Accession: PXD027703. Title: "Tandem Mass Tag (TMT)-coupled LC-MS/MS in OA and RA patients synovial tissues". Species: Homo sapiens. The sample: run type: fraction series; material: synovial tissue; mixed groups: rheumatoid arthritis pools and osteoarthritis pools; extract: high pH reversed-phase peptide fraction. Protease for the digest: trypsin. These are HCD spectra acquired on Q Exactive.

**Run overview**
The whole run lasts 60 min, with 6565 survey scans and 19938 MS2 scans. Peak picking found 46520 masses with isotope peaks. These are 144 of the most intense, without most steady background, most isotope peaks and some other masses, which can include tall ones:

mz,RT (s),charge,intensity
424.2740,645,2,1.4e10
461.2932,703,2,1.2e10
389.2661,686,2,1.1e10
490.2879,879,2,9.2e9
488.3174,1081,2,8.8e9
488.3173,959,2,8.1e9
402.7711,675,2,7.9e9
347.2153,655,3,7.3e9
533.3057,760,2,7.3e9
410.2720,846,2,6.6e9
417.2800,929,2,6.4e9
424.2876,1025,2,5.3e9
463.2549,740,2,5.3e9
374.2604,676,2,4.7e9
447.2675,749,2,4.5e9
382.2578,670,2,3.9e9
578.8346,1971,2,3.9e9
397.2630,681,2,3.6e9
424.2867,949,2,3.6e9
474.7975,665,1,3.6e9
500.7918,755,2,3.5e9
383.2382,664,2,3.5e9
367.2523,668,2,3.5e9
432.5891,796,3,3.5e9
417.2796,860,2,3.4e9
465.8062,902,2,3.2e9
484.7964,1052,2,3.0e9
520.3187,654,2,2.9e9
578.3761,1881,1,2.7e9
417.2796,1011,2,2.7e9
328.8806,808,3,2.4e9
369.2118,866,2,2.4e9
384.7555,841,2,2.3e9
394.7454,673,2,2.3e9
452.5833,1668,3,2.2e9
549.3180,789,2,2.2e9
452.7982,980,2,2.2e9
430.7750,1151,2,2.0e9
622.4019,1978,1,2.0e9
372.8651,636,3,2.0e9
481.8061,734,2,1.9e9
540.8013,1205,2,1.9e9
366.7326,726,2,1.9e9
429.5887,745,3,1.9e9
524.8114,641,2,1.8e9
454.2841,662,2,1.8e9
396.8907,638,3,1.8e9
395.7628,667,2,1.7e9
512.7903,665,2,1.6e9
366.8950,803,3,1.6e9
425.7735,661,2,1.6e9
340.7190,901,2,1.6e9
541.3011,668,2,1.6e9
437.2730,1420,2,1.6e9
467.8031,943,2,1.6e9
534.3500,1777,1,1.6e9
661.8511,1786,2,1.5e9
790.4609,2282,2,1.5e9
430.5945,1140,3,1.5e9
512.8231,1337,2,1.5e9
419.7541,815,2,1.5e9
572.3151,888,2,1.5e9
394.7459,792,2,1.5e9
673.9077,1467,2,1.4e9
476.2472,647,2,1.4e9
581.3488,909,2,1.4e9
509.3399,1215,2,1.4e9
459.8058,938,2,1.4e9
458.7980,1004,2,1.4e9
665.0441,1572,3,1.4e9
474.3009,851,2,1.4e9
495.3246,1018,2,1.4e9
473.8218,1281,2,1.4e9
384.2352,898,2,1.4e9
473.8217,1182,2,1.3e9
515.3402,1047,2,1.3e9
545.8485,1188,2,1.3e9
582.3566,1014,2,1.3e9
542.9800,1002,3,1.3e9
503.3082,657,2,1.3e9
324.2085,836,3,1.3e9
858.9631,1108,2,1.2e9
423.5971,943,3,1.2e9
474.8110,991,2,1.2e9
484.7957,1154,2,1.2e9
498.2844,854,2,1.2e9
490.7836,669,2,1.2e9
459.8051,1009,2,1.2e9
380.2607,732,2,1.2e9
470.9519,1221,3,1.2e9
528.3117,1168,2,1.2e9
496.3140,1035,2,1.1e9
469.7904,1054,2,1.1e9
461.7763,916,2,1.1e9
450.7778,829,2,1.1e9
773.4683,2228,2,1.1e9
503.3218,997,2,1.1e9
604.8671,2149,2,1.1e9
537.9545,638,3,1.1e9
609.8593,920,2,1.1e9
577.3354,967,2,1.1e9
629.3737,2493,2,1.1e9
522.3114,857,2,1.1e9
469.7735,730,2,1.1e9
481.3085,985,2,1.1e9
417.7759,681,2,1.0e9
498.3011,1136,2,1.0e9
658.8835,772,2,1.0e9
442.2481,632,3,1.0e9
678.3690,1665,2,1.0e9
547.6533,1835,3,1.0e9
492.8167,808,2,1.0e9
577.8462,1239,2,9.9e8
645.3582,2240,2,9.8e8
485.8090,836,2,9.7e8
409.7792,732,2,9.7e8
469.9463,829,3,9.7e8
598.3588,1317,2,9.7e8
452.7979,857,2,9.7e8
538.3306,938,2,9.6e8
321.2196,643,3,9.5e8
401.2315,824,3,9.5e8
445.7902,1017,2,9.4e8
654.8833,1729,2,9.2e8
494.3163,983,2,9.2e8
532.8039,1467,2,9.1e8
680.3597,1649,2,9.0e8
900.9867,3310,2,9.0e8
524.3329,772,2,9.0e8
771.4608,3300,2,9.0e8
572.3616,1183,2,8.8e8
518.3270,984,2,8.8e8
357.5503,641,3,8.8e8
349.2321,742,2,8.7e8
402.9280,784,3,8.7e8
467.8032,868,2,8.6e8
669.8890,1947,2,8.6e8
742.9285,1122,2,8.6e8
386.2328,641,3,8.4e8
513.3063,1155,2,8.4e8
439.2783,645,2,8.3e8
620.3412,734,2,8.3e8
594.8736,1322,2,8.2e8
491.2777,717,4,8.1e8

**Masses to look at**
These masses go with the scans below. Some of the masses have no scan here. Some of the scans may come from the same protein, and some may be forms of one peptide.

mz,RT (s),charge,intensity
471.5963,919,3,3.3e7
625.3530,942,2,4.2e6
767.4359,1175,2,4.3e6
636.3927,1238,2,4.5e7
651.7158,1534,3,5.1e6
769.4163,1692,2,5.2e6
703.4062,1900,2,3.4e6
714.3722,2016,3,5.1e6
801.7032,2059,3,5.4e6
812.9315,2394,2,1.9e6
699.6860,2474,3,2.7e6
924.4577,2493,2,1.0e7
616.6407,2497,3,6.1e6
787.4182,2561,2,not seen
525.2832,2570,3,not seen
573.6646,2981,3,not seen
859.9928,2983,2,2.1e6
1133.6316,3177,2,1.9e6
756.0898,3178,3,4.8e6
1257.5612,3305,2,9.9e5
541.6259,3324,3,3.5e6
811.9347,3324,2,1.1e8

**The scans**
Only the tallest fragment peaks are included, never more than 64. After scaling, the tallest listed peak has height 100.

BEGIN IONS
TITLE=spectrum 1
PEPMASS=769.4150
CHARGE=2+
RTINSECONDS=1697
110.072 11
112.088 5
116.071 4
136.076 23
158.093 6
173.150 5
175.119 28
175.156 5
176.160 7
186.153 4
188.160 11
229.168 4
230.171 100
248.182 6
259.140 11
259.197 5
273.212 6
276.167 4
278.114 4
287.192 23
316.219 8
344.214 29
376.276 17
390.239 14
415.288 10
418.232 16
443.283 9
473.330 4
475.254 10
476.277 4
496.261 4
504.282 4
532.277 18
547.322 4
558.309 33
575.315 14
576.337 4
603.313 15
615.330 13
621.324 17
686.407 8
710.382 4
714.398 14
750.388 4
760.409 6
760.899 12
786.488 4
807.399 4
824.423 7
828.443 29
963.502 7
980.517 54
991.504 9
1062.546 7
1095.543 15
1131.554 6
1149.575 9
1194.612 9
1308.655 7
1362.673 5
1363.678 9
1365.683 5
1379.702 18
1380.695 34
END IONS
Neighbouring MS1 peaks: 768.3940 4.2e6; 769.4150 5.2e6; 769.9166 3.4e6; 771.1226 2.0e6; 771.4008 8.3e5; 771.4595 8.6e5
Top hit: [TMT6plex]-NVDGVNYASITR - 99%
From: Cathepsin Z (CTSZ, Q9UBR2)
Annotated peaks: 230.171 is cleaved tag | 980.517 is y9 | 558.309 is b3 | 828.443 is b6 | 344.214 is b1 | 175.119 is y1 | 136.076 is Y immonium | 1095.543 is y10 | 714.398 is b5 | 615.330 is b4 | 760.899 is prec-NH3^2 | 259.140 is y2-NH3 | 415.288 is a2 | 991.504 is b7 | 1194.612 is y11 | 443.283 is b2 | 1149.575 is b9 | 316.219 is a1 | 686.407 is a5 | 1062.546 is b8 | 824.423 is y7 | 760.409 is prec-H2O^2 | 1131.554 is b9-H2O | 158.093 is y1-NH3 | 112.088 is R-NH3 immonium | 278.114 is int NY | 807.399 is y7-NH3 | 276.167 is y2 | 547.322 is y5 | 710.382 is y6

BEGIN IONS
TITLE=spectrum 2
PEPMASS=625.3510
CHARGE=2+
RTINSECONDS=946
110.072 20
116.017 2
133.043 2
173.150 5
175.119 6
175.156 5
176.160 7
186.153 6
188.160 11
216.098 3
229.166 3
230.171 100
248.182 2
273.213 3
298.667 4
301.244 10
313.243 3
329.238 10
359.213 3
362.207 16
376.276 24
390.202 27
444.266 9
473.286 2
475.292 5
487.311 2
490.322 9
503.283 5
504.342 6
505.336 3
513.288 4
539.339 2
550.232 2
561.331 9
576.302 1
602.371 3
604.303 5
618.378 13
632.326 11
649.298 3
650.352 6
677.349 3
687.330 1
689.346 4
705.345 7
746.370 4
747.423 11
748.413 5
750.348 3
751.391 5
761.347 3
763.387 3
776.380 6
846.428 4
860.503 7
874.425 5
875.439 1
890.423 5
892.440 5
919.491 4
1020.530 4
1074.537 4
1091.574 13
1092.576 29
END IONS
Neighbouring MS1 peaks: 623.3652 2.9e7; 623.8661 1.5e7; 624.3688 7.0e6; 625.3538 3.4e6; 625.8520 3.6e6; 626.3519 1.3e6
Top hit: [TMT6plex]-C[Carbamidomethyl]IEGGQK[TMT6plex] - 99%
From: Pleckstrin (PLEK, P08567)
Annotated peaks: 230.171 is cleaved tag | 390.202 is b1 | 376.276 is y1 | 362.207 is a1 | 618.378 is y4 | 632.326 is b3 | 747.423 is y5 | 860.503 is y6 | 504.342 is y2 | 503.283 is b2 | 874.425 is b6 | 475.292 is a2 | 689.346 is b4 | 746.370 is b5 | 846.428 is a6 | 487.311 is y2-NH3 | 133.043 is C(cam) immonium

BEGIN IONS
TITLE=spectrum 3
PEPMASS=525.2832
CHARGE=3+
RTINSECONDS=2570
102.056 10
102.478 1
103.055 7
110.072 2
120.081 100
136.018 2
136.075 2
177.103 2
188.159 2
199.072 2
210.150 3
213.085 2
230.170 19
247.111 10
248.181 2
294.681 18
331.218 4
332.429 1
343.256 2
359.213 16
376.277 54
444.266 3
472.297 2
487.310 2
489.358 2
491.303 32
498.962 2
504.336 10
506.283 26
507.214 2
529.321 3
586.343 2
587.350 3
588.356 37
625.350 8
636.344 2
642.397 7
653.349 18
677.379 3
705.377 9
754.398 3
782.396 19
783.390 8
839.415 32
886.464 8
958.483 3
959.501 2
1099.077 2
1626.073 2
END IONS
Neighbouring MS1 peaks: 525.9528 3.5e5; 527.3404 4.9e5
Top hit: [TMT6plex]-EFFEGFPDK[TMT6plex] - 99%
From: Protein S100-A4 (S100A4, P26447)
Annotated peaks: 120.081 is F immonium | 376.277 is y1 | 588.356 is y3 | 839.415 is b5 | 491.303 is y2 | 506.283 is b2 | 782.396 is b4 | 230.170 is cleaved tag | 653.349 is b3 | 294.681 is y3^2 | 359.213 is b1 | 102.056 is E immonium | 625.350 is a3 | 331.218 is a1 | 754.398 is a4 | 213.085 is int PD

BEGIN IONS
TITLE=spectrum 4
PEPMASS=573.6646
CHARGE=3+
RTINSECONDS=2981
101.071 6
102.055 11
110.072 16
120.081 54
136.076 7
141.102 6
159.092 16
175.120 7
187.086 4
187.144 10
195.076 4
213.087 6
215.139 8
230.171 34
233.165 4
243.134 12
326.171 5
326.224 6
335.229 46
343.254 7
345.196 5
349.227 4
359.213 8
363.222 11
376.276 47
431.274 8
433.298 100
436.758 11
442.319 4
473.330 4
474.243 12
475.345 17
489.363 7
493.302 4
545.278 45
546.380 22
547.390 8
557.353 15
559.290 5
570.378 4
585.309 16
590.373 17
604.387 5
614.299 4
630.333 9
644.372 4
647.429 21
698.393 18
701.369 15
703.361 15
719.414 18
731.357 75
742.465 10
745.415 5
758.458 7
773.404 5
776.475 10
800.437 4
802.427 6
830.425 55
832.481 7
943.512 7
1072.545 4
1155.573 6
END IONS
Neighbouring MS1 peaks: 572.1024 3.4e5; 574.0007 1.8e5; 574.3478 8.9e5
Top hit: [TMT6plex]-DEAWVLETIGK[TMT6plex] - 99%
From: Secernin-1 (SCRN1, Q12765)
Annotated peaks: 433.298 is y2 | 731.357 is b4 | 830.425 is b5 | 376.276 is y1 | 545.278 is b3 | 230.171 is cleaved tag | 546.380 is y3 | 647.429 is y4 | 159.092 is W immonium | 703.361 is a4 | 474.243 is b2 | 243.134 is int LE | 102.055 is E immonium | 187.144 is int TI-CO | 776.475 is y5 | 215.139 is int TI | 943.512 is b6 | 758.458 is y5-H2O | 802.427 is a5 | 345.196 is b1 | 1072.545 is b7

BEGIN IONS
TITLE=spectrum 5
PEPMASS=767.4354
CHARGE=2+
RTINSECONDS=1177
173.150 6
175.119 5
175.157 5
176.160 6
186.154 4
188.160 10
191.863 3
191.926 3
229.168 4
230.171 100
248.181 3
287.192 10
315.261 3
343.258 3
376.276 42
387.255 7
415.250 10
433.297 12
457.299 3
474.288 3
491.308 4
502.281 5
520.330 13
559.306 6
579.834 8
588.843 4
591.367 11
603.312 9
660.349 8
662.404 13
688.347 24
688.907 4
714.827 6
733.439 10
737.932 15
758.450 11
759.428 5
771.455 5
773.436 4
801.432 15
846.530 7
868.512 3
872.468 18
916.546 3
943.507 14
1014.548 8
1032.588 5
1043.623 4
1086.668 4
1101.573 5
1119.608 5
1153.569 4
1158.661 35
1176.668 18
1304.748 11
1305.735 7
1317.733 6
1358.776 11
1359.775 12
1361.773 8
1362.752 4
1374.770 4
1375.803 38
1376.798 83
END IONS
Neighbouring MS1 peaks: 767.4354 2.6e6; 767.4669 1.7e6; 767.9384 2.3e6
Top hit: [TMT6plex]-GQSGELAAASGK[TMT6plex] - 99%
From: Talin-2 (TLN2, Q9Y4G6)
Annotated peaks: 230.171 is cleaved tag | 376.276 is y1 | 688.347 is b5 | 872.468 is b7 | 801.432 is b6 | 943.507 is b8 | 662.404 is y5 | 520.330 is y3 | 433.297 is y2 | 591.367 is y4 | 733.439 is y6 | 415.250 is b2 | 287.192 is b1 | 1014.548 is b9 | 660.349 is a5 | 387.255 is a2 | 846.530 is y7 | 559.306 is b4 | 502.281 is b3 | 1032.588 is y9 | 1101.573 is b10 | 773.436 is a6 | 474.288 is a3

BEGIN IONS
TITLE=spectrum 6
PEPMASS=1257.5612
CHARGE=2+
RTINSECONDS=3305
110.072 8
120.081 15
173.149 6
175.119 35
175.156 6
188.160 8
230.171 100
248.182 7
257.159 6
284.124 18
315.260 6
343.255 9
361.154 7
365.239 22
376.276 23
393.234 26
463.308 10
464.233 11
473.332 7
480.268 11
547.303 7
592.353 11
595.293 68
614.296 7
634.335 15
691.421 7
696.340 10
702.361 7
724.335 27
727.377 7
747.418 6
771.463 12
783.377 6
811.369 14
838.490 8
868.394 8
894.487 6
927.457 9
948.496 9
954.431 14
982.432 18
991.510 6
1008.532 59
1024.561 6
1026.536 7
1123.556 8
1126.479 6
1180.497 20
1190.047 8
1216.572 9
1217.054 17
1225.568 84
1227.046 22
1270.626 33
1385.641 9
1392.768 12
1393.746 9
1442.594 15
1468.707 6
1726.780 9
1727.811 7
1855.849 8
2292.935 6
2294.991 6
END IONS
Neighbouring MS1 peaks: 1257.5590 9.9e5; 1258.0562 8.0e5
Top hit: [TMT6plex]-YSDESGNM[Oxidation]DFDNFISC[Carbamidomethyl]LVR - 99%
From: Calpain small subunit 1 (CAPNS1, P04632)
Annotated peaks: 230.171 is cleaved tag | 1225.568 is prec-CH4SO^2 | 595.293 is b3 | 1008.532 is y8 | 175.119 is y1 | 1270.626 is y10 | 724.335 is b4 | 393.234 is b1 | 365.239 is a1 | 1180.497 is b9-CH4SO | 982.432 is b7 | 634.335 is y5 | 1442.594 is b11-CH4SO | 120.081 is F immonium | 954.431 is a7 | 811.369 is b5 | 480.268 is b2 | 696.340 is a4 | 1385.641 is y11 | 1726.780 is y15-CH4SO | 1123.556 is y9 | 868.394 is b6 | 547.303 is y4 | 361.154 is int ISC[Carbamidomethyl] | 747.418 is y6 | 783.377 is a5 | 991.510 is y8-NH3 | 894.487 is y7 | 257.159 is y2-NH3

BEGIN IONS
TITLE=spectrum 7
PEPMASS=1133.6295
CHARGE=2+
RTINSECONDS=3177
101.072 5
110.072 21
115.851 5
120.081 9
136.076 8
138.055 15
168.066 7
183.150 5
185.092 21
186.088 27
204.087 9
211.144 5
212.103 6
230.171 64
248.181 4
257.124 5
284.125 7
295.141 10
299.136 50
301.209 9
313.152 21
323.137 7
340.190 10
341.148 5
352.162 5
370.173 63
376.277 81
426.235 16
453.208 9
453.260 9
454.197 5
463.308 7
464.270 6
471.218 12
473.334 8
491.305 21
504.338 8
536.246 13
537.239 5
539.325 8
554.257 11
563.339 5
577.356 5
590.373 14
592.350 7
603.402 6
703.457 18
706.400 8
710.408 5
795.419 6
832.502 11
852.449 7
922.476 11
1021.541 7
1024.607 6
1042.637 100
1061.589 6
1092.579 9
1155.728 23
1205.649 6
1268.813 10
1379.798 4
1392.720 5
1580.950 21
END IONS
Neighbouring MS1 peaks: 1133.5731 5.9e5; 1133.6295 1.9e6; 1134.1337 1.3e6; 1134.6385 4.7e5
Top hit: [Acetyl]-AANATTNPSQLLPLELVDK[TMT6plex] - 99%
From: U6 snRNA-associated Sm-like protein LSm5 (LSM5, Q9Y4Y9)
Annotated peaks: 1042.637 is y7 | 376.277 is y1 | 230.171 is cleaved tag | 370.173 is b4 | 299.136 is b3 | 186.088 is int AN | 1155.728 is y8 | 313.152 is int TNP | 491.305 is y2 | 185.092 is b2 | 1580.950 is y12 | 703.457 is y4 | 426.235 is int PSQL | 590.373 is y3 | 471.218 is b5 | 554.257 is b6-H2O | 832.502 is y5 | 295.141 is int TNP-H2O | 340.190 is int PLE | 1268.813 is y9 | 453.208 is b5-H2O | 212.103 is int NP | 454.197 is b5-NH3 | 257.124 is int ANA | 101.072 is Q immonium | 183.150 is int LP-CO | 211.144 is int LP | 352.162 is b4-H2O

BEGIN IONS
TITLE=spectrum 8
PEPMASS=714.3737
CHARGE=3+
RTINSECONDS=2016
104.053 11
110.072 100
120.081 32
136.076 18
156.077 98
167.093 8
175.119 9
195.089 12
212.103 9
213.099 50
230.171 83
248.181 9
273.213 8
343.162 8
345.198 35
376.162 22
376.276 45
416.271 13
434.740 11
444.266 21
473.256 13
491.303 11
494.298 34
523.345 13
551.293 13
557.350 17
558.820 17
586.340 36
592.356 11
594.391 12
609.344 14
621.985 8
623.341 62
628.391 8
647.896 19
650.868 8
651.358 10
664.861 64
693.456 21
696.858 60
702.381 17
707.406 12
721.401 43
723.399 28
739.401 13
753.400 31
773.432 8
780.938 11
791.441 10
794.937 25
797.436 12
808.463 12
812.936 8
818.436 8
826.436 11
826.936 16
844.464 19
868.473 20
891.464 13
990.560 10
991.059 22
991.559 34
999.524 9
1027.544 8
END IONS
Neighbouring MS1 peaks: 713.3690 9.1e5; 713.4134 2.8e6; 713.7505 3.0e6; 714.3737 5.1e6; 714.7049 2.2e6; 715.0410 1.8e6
Top hit: [TMT6plex]-TK[TMT6plex]PSDEEM[Oxidation]LFIYGH - 99%
From: Acyl-CoA-binding protein (DBI, P07108)
Annotated peaks: 110.072 is H immonium | 156.077 is y1 | 230.171 is cleaved tag | 623.341 is b7^2 | 696.858 is b8^2 | 213.099 is y2 | 494.298 is b5^2 | 120.081 is F immonium | 753.400 is b9^2 | 376.162 is y3 | 136.076 is Y immonium | 558.820 is b6^2 | 826.936 is b10^2 | 195.089 is y2-H2O | 104.053 is M immonium

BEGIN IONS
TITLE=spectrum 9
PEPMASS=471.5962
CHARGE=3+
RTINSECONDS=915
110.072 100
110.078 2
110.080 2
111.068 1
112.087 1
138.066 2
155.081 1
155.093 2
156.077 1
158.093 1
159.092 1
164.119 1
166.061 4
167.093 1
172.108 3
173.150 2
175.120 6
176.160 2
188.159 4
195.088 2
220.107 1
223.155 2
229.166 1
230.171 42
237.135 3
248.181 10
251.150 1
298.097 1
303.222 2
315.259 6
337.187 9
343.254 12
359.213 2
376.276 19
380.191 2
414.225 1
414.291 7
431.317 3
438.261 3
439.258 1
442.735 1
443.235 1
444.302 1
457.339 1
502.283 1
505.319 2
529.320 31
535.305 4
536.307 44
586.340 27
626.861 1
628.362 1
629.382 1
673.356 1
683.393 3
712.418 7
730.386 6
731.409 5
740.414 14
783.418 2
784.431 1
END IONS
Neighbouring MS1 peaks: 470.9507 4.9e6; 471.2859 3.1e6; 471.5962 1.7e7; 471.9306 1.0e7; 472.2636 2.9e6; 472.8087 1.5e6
Top hit: [TMT6plex]-LADGPGHC[Carbamidomethyl]K[TMT6plex] - 99%
From: CD5 antigen-like (CD5L, O43866)
Annotated peaks: 110.072 is H immonium | 536.307 is y2 | 230.171 is cleaved tag | 529.320 is b3 | 586.340 is b4 | 376.276 is y1 | 740.414 is b6 | 343.254 is b1 | 337.187 is y3^2 | 414.291 is b2 | 712.418 is a6 | 315.259 is a1 | 730.386 is y4 | 683.393 is b5 | 195.088 is int GH | 155.081 is int GP | 167.093 is int GH-CO | 443.235 is y6^2 M+1 | 414.225 is y5^2 | 442.735 is y6^2 | 298.097 is int HC[Carbamidomethyl]

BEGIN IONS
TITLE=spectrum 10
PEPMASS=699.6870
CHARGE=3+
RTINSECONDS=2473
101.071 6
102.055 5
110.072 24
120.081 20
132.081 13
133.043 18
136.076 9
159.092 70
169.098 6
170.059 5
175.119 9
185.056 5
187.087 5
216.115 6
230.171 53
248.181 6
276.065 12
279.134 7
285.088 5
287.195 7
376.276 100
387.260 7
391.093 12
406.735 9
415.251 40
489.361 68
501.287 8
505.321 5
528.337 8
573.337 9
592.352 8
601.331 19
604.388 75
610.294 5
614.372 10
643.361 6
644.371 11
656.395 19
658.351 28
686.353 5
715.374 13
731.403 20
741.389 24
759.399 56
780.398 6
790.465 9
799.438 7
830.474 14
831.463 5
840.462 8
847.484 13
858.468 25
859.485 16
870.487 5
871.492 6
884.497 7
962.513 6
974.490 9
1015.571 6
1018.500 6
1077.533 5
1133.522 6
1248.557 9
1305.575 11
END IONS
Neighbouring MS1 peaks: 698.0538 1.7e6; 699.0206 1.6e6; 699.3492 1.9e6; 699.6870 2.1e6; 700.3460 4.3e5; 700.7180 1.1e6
Top hit: [TMT6plex]-GQWGTVC[Carbamidomethyl]DDGWDIK[TMT6plex] picked at isotope +2 - 99%
From: CD5 antigen-like (CD5L, O43866)
Annotated peaks: 376.276 is y1 | 604.388 is y3 | 159.092 is W immonium | 489.361 is y2 | 759.399 is b5 | 230.171 is cleaved tag | 415.251 is b2 | 658.351 is b4 | 858.468 is b6 | 741.389 is b5-H2O | 731.403 is a5 | 601.331 is b3 | 133.043 is C(cam) immonium | 830.474 is a6 | 847.484 is y5 | 276.065 is int C[Carbamidomethyl]D | 391.093 is int C[Carbamidomethyl]DD | 1305.575 is b10 | 790.465 is y4 | 1248.557 is b9 | 573.337 is a3 | 840.462 is b6-H2O | 387.260 is a2 | 287.195 is b1 | 1018.500 is b7 | 962.513 is y6 | 101.071 is Q immonium | 1133.522 is b8

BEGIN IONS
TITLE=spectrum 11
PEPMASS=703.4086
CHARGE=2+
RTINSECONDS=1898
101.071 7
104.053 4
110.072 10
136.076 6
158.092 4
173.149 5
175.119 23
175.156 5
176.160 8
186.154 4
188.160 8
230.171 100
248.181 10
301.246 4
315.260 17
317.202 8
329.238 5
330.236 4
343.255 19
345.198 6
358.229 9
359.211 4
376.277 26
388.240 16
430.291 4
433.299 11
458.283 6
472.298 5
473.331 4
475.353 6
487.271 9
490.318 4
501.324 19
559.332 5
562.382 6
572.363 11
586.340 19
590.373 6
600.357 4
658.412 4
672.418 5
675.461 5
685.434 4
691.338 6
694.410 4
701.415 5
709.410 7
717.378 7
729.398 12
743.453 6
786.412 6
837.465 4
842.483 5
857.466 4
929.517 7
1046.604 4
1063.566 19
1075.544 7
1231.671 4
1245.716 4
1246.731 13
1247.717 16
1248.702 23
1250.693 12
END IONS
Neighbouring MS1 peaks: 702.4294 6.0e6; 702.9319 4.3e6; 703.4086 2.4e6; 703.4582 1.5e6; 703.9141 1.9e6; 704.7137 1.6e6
Top hit: [TMT6plex]-LPEQFEGK[TMT6plex] - 98%
From: Laminin subunit alpha-2 (LAMA2, P24043)
Annotated peaks: 230.171 is cleaved tag | 376.277 is y1 | 343.255 is b1 | 1063.566 is y7 | 315.260 is a1 | 433.299 is y2 | 709.410 is y4 | 101.071 is Q immonium | 837.465 is y5 | 694.410 is prec-H2O^2

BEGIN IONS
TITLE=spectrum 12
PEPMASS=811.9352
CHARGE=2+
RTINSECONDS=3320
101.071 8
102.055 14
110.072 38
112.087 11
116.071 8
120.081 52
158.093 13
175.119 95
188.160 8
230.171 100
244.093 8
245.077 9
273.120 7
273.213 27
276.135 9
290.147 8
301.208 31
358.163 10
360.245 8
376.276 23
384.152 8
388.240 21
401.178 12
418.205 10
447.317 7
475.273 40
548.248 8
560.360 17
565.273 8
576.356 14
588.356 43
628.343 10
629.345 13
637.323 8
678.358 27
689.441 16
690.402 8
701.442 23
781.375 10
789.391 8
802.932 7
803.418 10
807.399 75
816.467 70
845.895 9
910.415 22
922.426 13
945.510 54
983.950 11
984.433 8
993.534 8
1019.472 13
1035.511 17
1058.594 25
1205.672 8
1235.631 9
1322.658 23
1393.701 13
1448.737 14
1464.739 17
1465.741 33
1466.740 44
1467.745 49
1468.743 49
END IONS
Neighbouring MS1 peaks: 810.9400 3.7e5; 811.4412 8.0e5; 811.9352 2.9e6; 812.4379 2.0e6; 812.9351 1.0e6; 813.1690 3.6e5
Top hit: [TMT6plex]-ASSIIDELFQDR - 99%
From: Clusterin (CLU, P10909)
Annotated peaks: 230.171 is cleaved tag | 175.119 is y1 | 807.399 is y6 | 816.467 is b6 | 945.510 is b7 | 120.081 is F immonium | 588.356 is b4 | 475.273 is b3 | 301.208 is b1 | 273.213 is a1 | 678.358 is y5 | 1058.594 is b8 | 701.442 is b5 | 1322.658 is y11 | 388.240 is b2 | 1035.511 is y8 | 560.360 is a4 | 102.055 is E immonium | 1448.737 is b11 | 922.426 is y7 | 158.093 is y1-NH3 | 401.178 is y3-NH3 | 112.087 is R-NH3 immonium | 418.205 is y3 | 803.418 is prec-NH3^2 | 358.163 is int IDE | 1235.631 is y10 | 245.077 is int DE | 276.135 is int FQ | 101.071 is Q immonium | 565.273 is y4 | 789.391 is y6-H2O | 290.147 is y2 | 244.093 is int QD | 548.248 is y4-NH3 | 360.245 is a2 | 1205.672 is b9 | 273.120 is y2-NH3 | 802.932 is prec-H2O^2

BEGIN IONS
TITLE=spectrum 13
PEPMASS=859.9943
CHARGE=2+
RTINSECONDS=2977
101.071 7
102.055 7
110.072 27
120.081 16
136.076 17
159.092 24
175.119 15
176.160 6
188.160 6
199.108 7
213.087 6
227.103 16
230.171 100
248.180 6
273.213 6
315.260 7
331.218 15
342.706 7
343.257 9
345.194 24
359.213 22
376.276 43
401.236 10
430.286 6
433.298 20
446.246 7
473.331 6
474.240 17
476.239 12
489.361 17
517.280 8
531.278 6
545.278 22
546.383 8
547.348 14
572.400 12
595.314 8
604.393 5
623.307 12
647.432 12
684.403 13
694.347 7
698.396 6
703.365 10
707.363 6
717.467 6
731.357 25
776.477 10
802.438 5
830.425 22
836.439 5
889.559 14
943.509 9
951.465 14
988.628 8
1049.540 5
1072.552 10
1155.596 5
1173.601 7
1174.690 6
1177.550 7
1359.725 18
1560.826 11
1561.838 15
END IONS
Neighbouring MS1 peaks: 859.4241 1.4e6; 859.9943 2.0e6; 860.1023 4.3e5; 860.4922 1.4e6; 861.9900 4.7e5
The same neutral mass as scan 4, at another charge and at about the same time. Recurring here: that scan's b5, b6, b7, y1, y2, y3, y4 and y5.
Top hit: [TMT6plex]-DEAWVLETIGK[TMT6plex] - 99%
From: Secernin-1 (SCRN1, Q12765)
Annotated peaks: 230.171 is cleaved tag | 376.276 is y1 | 731.357 is b4 | 159.092 is W immonium | 345.194 is b1 | 545.278 is b3 | 830.425 is b5 | 433.298 is y2 | 474.240 is b2 | 889.559 is y6 | 647.432 is y4 | 703.365 is a4 | 1072.552 is b7 | 776.477 is y5 | 943.509 is b6 | 546.383 is y3 | 517.280 is a3 | 988.628 is y7 | 102.055 is E immonium | 446.246 is a2 | 1173.601 is b8 | 1155.596 is b8-H2O

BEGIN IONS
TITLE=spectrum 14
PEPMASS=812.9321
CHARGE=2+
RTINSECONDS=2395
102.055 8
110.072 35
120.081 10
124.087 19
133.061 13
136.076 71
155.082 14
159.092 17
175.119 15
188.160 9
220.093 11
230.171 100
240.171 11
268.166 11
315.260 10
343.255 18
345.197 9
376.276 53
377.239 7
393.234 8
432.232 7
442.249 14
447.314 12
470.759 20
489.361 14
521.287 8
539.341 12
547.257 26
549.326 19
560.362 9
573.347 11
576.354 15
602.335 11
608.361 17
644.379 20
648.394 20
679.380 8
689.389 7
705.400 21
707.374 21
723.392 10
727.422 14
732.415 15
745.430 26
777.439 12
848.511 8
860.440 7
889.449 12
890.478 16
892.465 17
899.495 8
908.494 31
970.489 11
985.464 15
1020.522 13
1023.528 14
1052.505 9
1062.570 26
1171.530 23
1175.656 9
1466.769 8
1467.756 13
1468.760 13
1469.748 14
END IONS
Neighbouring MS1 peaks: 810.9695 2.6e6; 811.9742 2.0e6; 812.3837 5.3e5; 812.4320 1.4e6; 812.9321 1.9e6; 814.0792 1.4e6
Top hit: [TMT6plex]-GISDGTEYWIVR - 55%
From: Cathepsin Z (CTSZ, Q9UBR2), if the peptide is right
Annotated peaks: 230.171 is cleaved tag | 136.076 is Y immonium | 159.092 is W immonium | 175.119 is y1 | 1023.528 is y8 | 889.449 is b7 | 602.335 is b4 | 573.347 is y4 | 1052.505 is b8 | 102.055 is E immonium

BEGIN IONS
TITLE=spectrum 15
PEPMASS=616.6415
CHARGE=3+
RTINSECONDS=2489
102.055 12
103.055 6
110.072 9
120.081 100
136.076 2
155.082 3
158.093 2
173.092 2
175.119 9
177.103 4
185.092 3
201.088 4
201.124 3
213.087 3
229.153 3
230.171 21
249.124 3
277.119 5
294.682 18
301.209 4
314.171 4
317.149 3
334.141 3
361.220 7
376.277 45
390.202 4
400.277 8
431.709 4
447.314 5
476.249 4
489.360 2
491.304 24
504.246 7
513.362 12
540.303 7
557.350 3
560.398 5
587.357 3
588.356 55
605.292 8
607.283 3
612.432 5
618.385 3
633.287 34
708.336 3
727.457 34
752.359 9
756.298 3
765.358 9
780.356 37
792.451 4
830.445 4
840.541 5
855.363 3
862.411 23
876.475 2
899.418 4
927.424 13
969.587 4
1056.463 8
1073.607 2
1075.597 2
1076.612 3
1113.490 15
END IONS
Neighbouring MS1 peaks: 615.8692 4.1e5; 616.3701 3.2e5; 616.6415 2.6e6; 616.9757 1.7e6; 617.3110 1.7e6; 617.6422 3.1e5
Against scan 3, this peptide measures about 274.07 Da heavier. Shared peaks include scan 3's y1, y2, y3 and y3^2. Moved by the same mass: that scan's b1 to 633.287 (b3 here), b2 to 780.356 (b4 here), b3 to 927.424 (b5 here), b4 to 1056.463 (b6 here), b5 to 1113.490 (b7 here).
Top hit: [TMT6plex]-C[Carbamidomethyl]NEFFEGFPDK[TMT6plex] - 99%
From: Protein S100-A4 (S100A4, P26447)
Annotated peaks: 120.081 is F immonium | 588.356 is y3 | 376.277 is y1 | 780.356 is b4 | 633.287 is b3 | 491.304 is y2 | 230.171 is cleaved tag | 294.682 is y3^2 | 1113.490 is b7 | 927.424 is b5 | 102.055 is E immonium | 752.359 is a4 | 1056.463 is b6 | 605.292 is a3 | 504.246 is b2 | 277.119 is int EF | 476.249 is a2 | 792.451 is y5 | 390.202 is b1 | 185.092 is int PD-CO | 334.141 is int FEG | 249.124 is int EF-CO | 213.087 is int PD

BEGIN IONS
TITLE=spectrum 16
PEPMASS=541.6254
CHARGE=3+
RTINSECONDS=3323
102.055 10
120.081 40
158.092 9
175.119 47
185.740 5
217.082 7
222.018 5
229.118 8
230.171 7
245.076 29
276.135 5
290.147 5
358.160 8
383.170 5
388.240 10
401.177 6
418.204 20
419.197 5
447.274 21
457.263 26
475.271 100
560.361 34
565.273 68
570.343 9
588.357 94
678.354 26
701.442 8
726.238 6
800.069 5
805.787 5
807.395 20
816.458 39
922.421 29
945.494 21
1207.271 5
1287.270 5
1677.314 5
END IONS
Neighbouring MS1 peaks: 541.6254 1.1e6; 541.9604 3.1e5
The same neutral mass as scan 12, at another charge and at about the same time. Recurring here: that scan's b7, y1, y2, y3, y4, y5, y6 and y7.
Top hit: [TMT6plex]-ASSIIDELFQDR - 99%
From: Clusterin (CLU, P10909)
Annotated peaks: 475.271 is b3 | 588.357 is b4 | 565.273 is y4 | 175.119 is y1 | 120.081 is F immonium | 816.458 is b6 | 560.361 is a4 | 245.076 is int DE | 922.421 is y7 | 457.263 is b3-H2O | 678.354 is y5 | 945.494 is b7 | 447.274 is a3 | 418.204 is y3 | 807.395 is y6 | 102.055 is E immonium | 388.240 is b2 | 570.343 is b4-H2O | 158.092 is y1-NH3 | 701.442 is b5 | 229.118 is int ID | 358.160 is int IDE | 217.082 is int DE-CO | 230.171 is cleaved tag | 401.177 is y3-NH3 | 276.135 is int FQ | 290.147 is y2

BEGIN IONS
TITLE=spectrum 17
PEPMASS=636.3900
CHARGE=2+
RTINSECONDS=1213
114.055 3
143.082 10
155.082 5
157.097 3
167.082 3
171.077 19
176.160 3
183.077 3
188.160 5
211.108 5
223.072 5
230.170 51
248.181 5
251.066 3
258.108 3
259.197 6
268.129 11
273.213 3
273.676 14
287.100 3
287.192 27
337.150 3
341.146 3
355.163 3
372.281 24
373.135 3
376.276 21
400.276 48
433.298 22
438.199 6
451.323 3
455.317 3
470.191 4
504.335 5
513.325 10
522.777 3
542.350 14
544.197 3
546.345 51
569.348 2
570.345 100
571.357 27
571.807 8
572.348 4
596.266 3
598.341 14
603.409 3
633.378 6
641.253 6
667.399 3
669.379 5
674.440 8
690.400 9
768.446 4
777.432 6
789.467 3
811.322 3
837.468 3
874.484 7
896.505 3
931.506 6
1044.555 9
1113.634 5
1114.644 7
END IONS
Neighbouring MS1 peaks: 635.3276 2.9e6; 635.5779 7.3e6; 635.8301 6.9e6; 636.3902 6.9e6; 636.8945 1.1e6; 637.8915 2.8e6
Top hit: [TMT6plex]-GPVDAVQK[TMT6plex] - 99%
From: Plexin-B2 (PLXNB2, O15031)
Annotated peaks: 570.345 is a4 | 230.170 is cleaved tag | 287.192 is b1 | 376.276 is y1 | 598.341 is b4 | 674.440 is y4 | 259.197 is a1 | 669.379 is b5 | 504.335 is y2 | 768.446 is b6 | 896.505 is b7 | 789.467 is y5 | 603.409 is y3 | 455.317 is a3

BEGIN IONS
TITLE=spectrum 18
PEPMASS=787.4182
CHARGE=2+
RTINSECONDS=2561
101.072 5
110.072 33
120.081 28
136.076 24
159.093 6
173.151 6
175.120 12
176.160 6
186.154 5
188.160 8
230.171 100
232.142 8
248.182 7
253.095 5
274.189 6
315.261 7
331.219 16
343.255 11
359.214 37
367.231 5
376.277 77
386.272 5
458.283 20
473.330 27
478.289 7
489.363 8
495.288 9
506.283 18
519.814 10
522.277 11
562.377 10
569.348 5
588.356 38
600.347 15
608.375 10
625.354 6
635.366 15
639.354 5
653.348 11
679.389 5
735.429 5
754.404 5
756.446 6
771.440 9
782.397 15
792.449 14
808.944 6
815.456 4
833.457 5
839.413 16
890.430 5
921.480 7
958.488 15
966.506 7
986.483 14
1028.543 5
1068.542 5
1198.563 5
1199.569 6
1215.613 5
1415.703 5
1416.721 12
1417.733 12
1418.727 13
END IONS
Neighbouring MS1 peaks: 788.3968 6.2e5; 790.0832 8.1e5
The same neutral mass as scan 3, in a different charge state and at about the same time. Shared peaks include scan 3's b1, b2, b3, b4, b5, y1 and y3.
Top hit: [TMT6plex]-EFFEGFPDK[TMT6plex] - 99%
From: Protein S100-A4 (S100A4, P26447)
Annotated peaks: 230.171 is cleaved tag | 376.277 is y1 | 588.356 is y3 | 359.214 is b1 | 120.081 is F immonium | 506.283 is b2 | 839.413 is b5 | 331.219 is a1 | 958.488 is a6 | 782.397 is b4 | 986.483 is b6 | 792.449 is y5 | 653.348 is b3 | 478.289 is a2 | 921.480 is y6 | 625.354 is a3 | 1199.569 is b8 M+1 | 735.429 is y4 | 1198.563 is b8 | 1215.613 is y8 | 1068.542 is y7

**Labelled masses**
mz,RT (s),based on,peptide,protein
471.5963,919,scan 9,[TMT6plex]-LADGPGHC[Carbamidomethyl]K[TMT6plex],CD5L
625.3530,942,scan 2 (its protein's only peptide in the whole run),[TMT6plex]-C[Carbamidomethyl]IEGGQK[TMT6plex],PLEK (rests on one peptide)
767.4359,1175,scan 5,[TMT6plex]-GQSGELAAASGK[TMT6plex],TLN2
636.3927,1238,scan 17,[TMT6plex]-GPVDAVQK[TMT6plex],PLXNB2
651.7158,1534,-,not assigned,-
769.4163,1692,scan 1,[TMT6plex]-NVDGVNYASITR,CTSZ
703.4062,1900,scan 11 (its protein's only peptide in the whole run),[TMT6plex]-LPEQFEGK[TMT6plex],LAMA2 (rests on one peptide)
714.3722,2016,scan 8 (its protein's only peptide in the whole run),[TMT6plex]-TK[TMT6plex]PSDEEM[Oxidation]LFIYGH,DBI (rests on one peptide)
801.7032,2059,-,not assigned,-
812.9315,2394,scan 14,[TMT6plex]-GISDGTEYWIVR (uncertain),"CTSZ, if the peptide is right"
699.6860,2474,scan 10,[TMT6plex]-GQWGTVC[Carbamidomethyl]DDGWDIK[TMT6plex] picked at isotope +2,CD5L
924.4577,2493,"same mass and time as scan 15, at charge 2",[TMT6plex]-C[Carbamidomethyl]NEFFEGFPDK[TMT6plex],S100A4
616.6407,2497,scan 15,[TMT6plex]-C[Carbamidomethyl]NEFFEGFPDK[TMT6plex],S100A4
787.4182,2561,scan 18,[TMT6plex]-EFFEGFPDK[TMT6plex],S100A4
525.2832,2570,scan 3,[TMT6plex]-EFFEGFPDK[TMT6plex],S100A4
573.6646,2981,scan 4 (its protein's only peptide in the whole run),[TMT6plex]-DEAWVLETIGK[TMT6plex],SCRN1 (rests on one peptide)
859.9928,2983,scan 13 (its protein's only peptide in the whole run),[TMT6plex]-DEAWVLETIGK[TMT6plex],SCRN1 (rests on one peptide)
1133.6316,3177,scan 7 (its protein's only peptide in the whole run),[Acetyl]-AANATTNPSQLLPLELVDK[TMT6plex],LSM5 (rests on one peptide)
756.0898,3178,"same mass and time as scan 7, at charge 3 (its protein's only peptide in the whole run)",[Acetyl]-AANATTNPSQLLPLELVDK[TMT6plex],LSM5 (rests on one peptide)
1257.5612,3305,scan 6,[TMT6plex]-YSDESGNM[Oxidation]DFDNFISC[Carbamidomethyl]LVR,CAPNS1
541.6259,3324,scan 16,[TMT6plex]-ASSIIDELFQDR,CLU
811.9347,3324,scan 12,[TMT6plex]-ASSIIDELFQDR,CLU

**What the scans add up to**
- Scans 3, 15 and 18: 2 peptides of Protein S100-A4 (S100A4, P26447). These scans cover residues 86-96 of its 101 residues.
- Scans 9 and 10: 2 peptides of CD5 antigen-like (CD5L, O43866). These scans cover residues 43-56 and 140-148 of its 347 residues.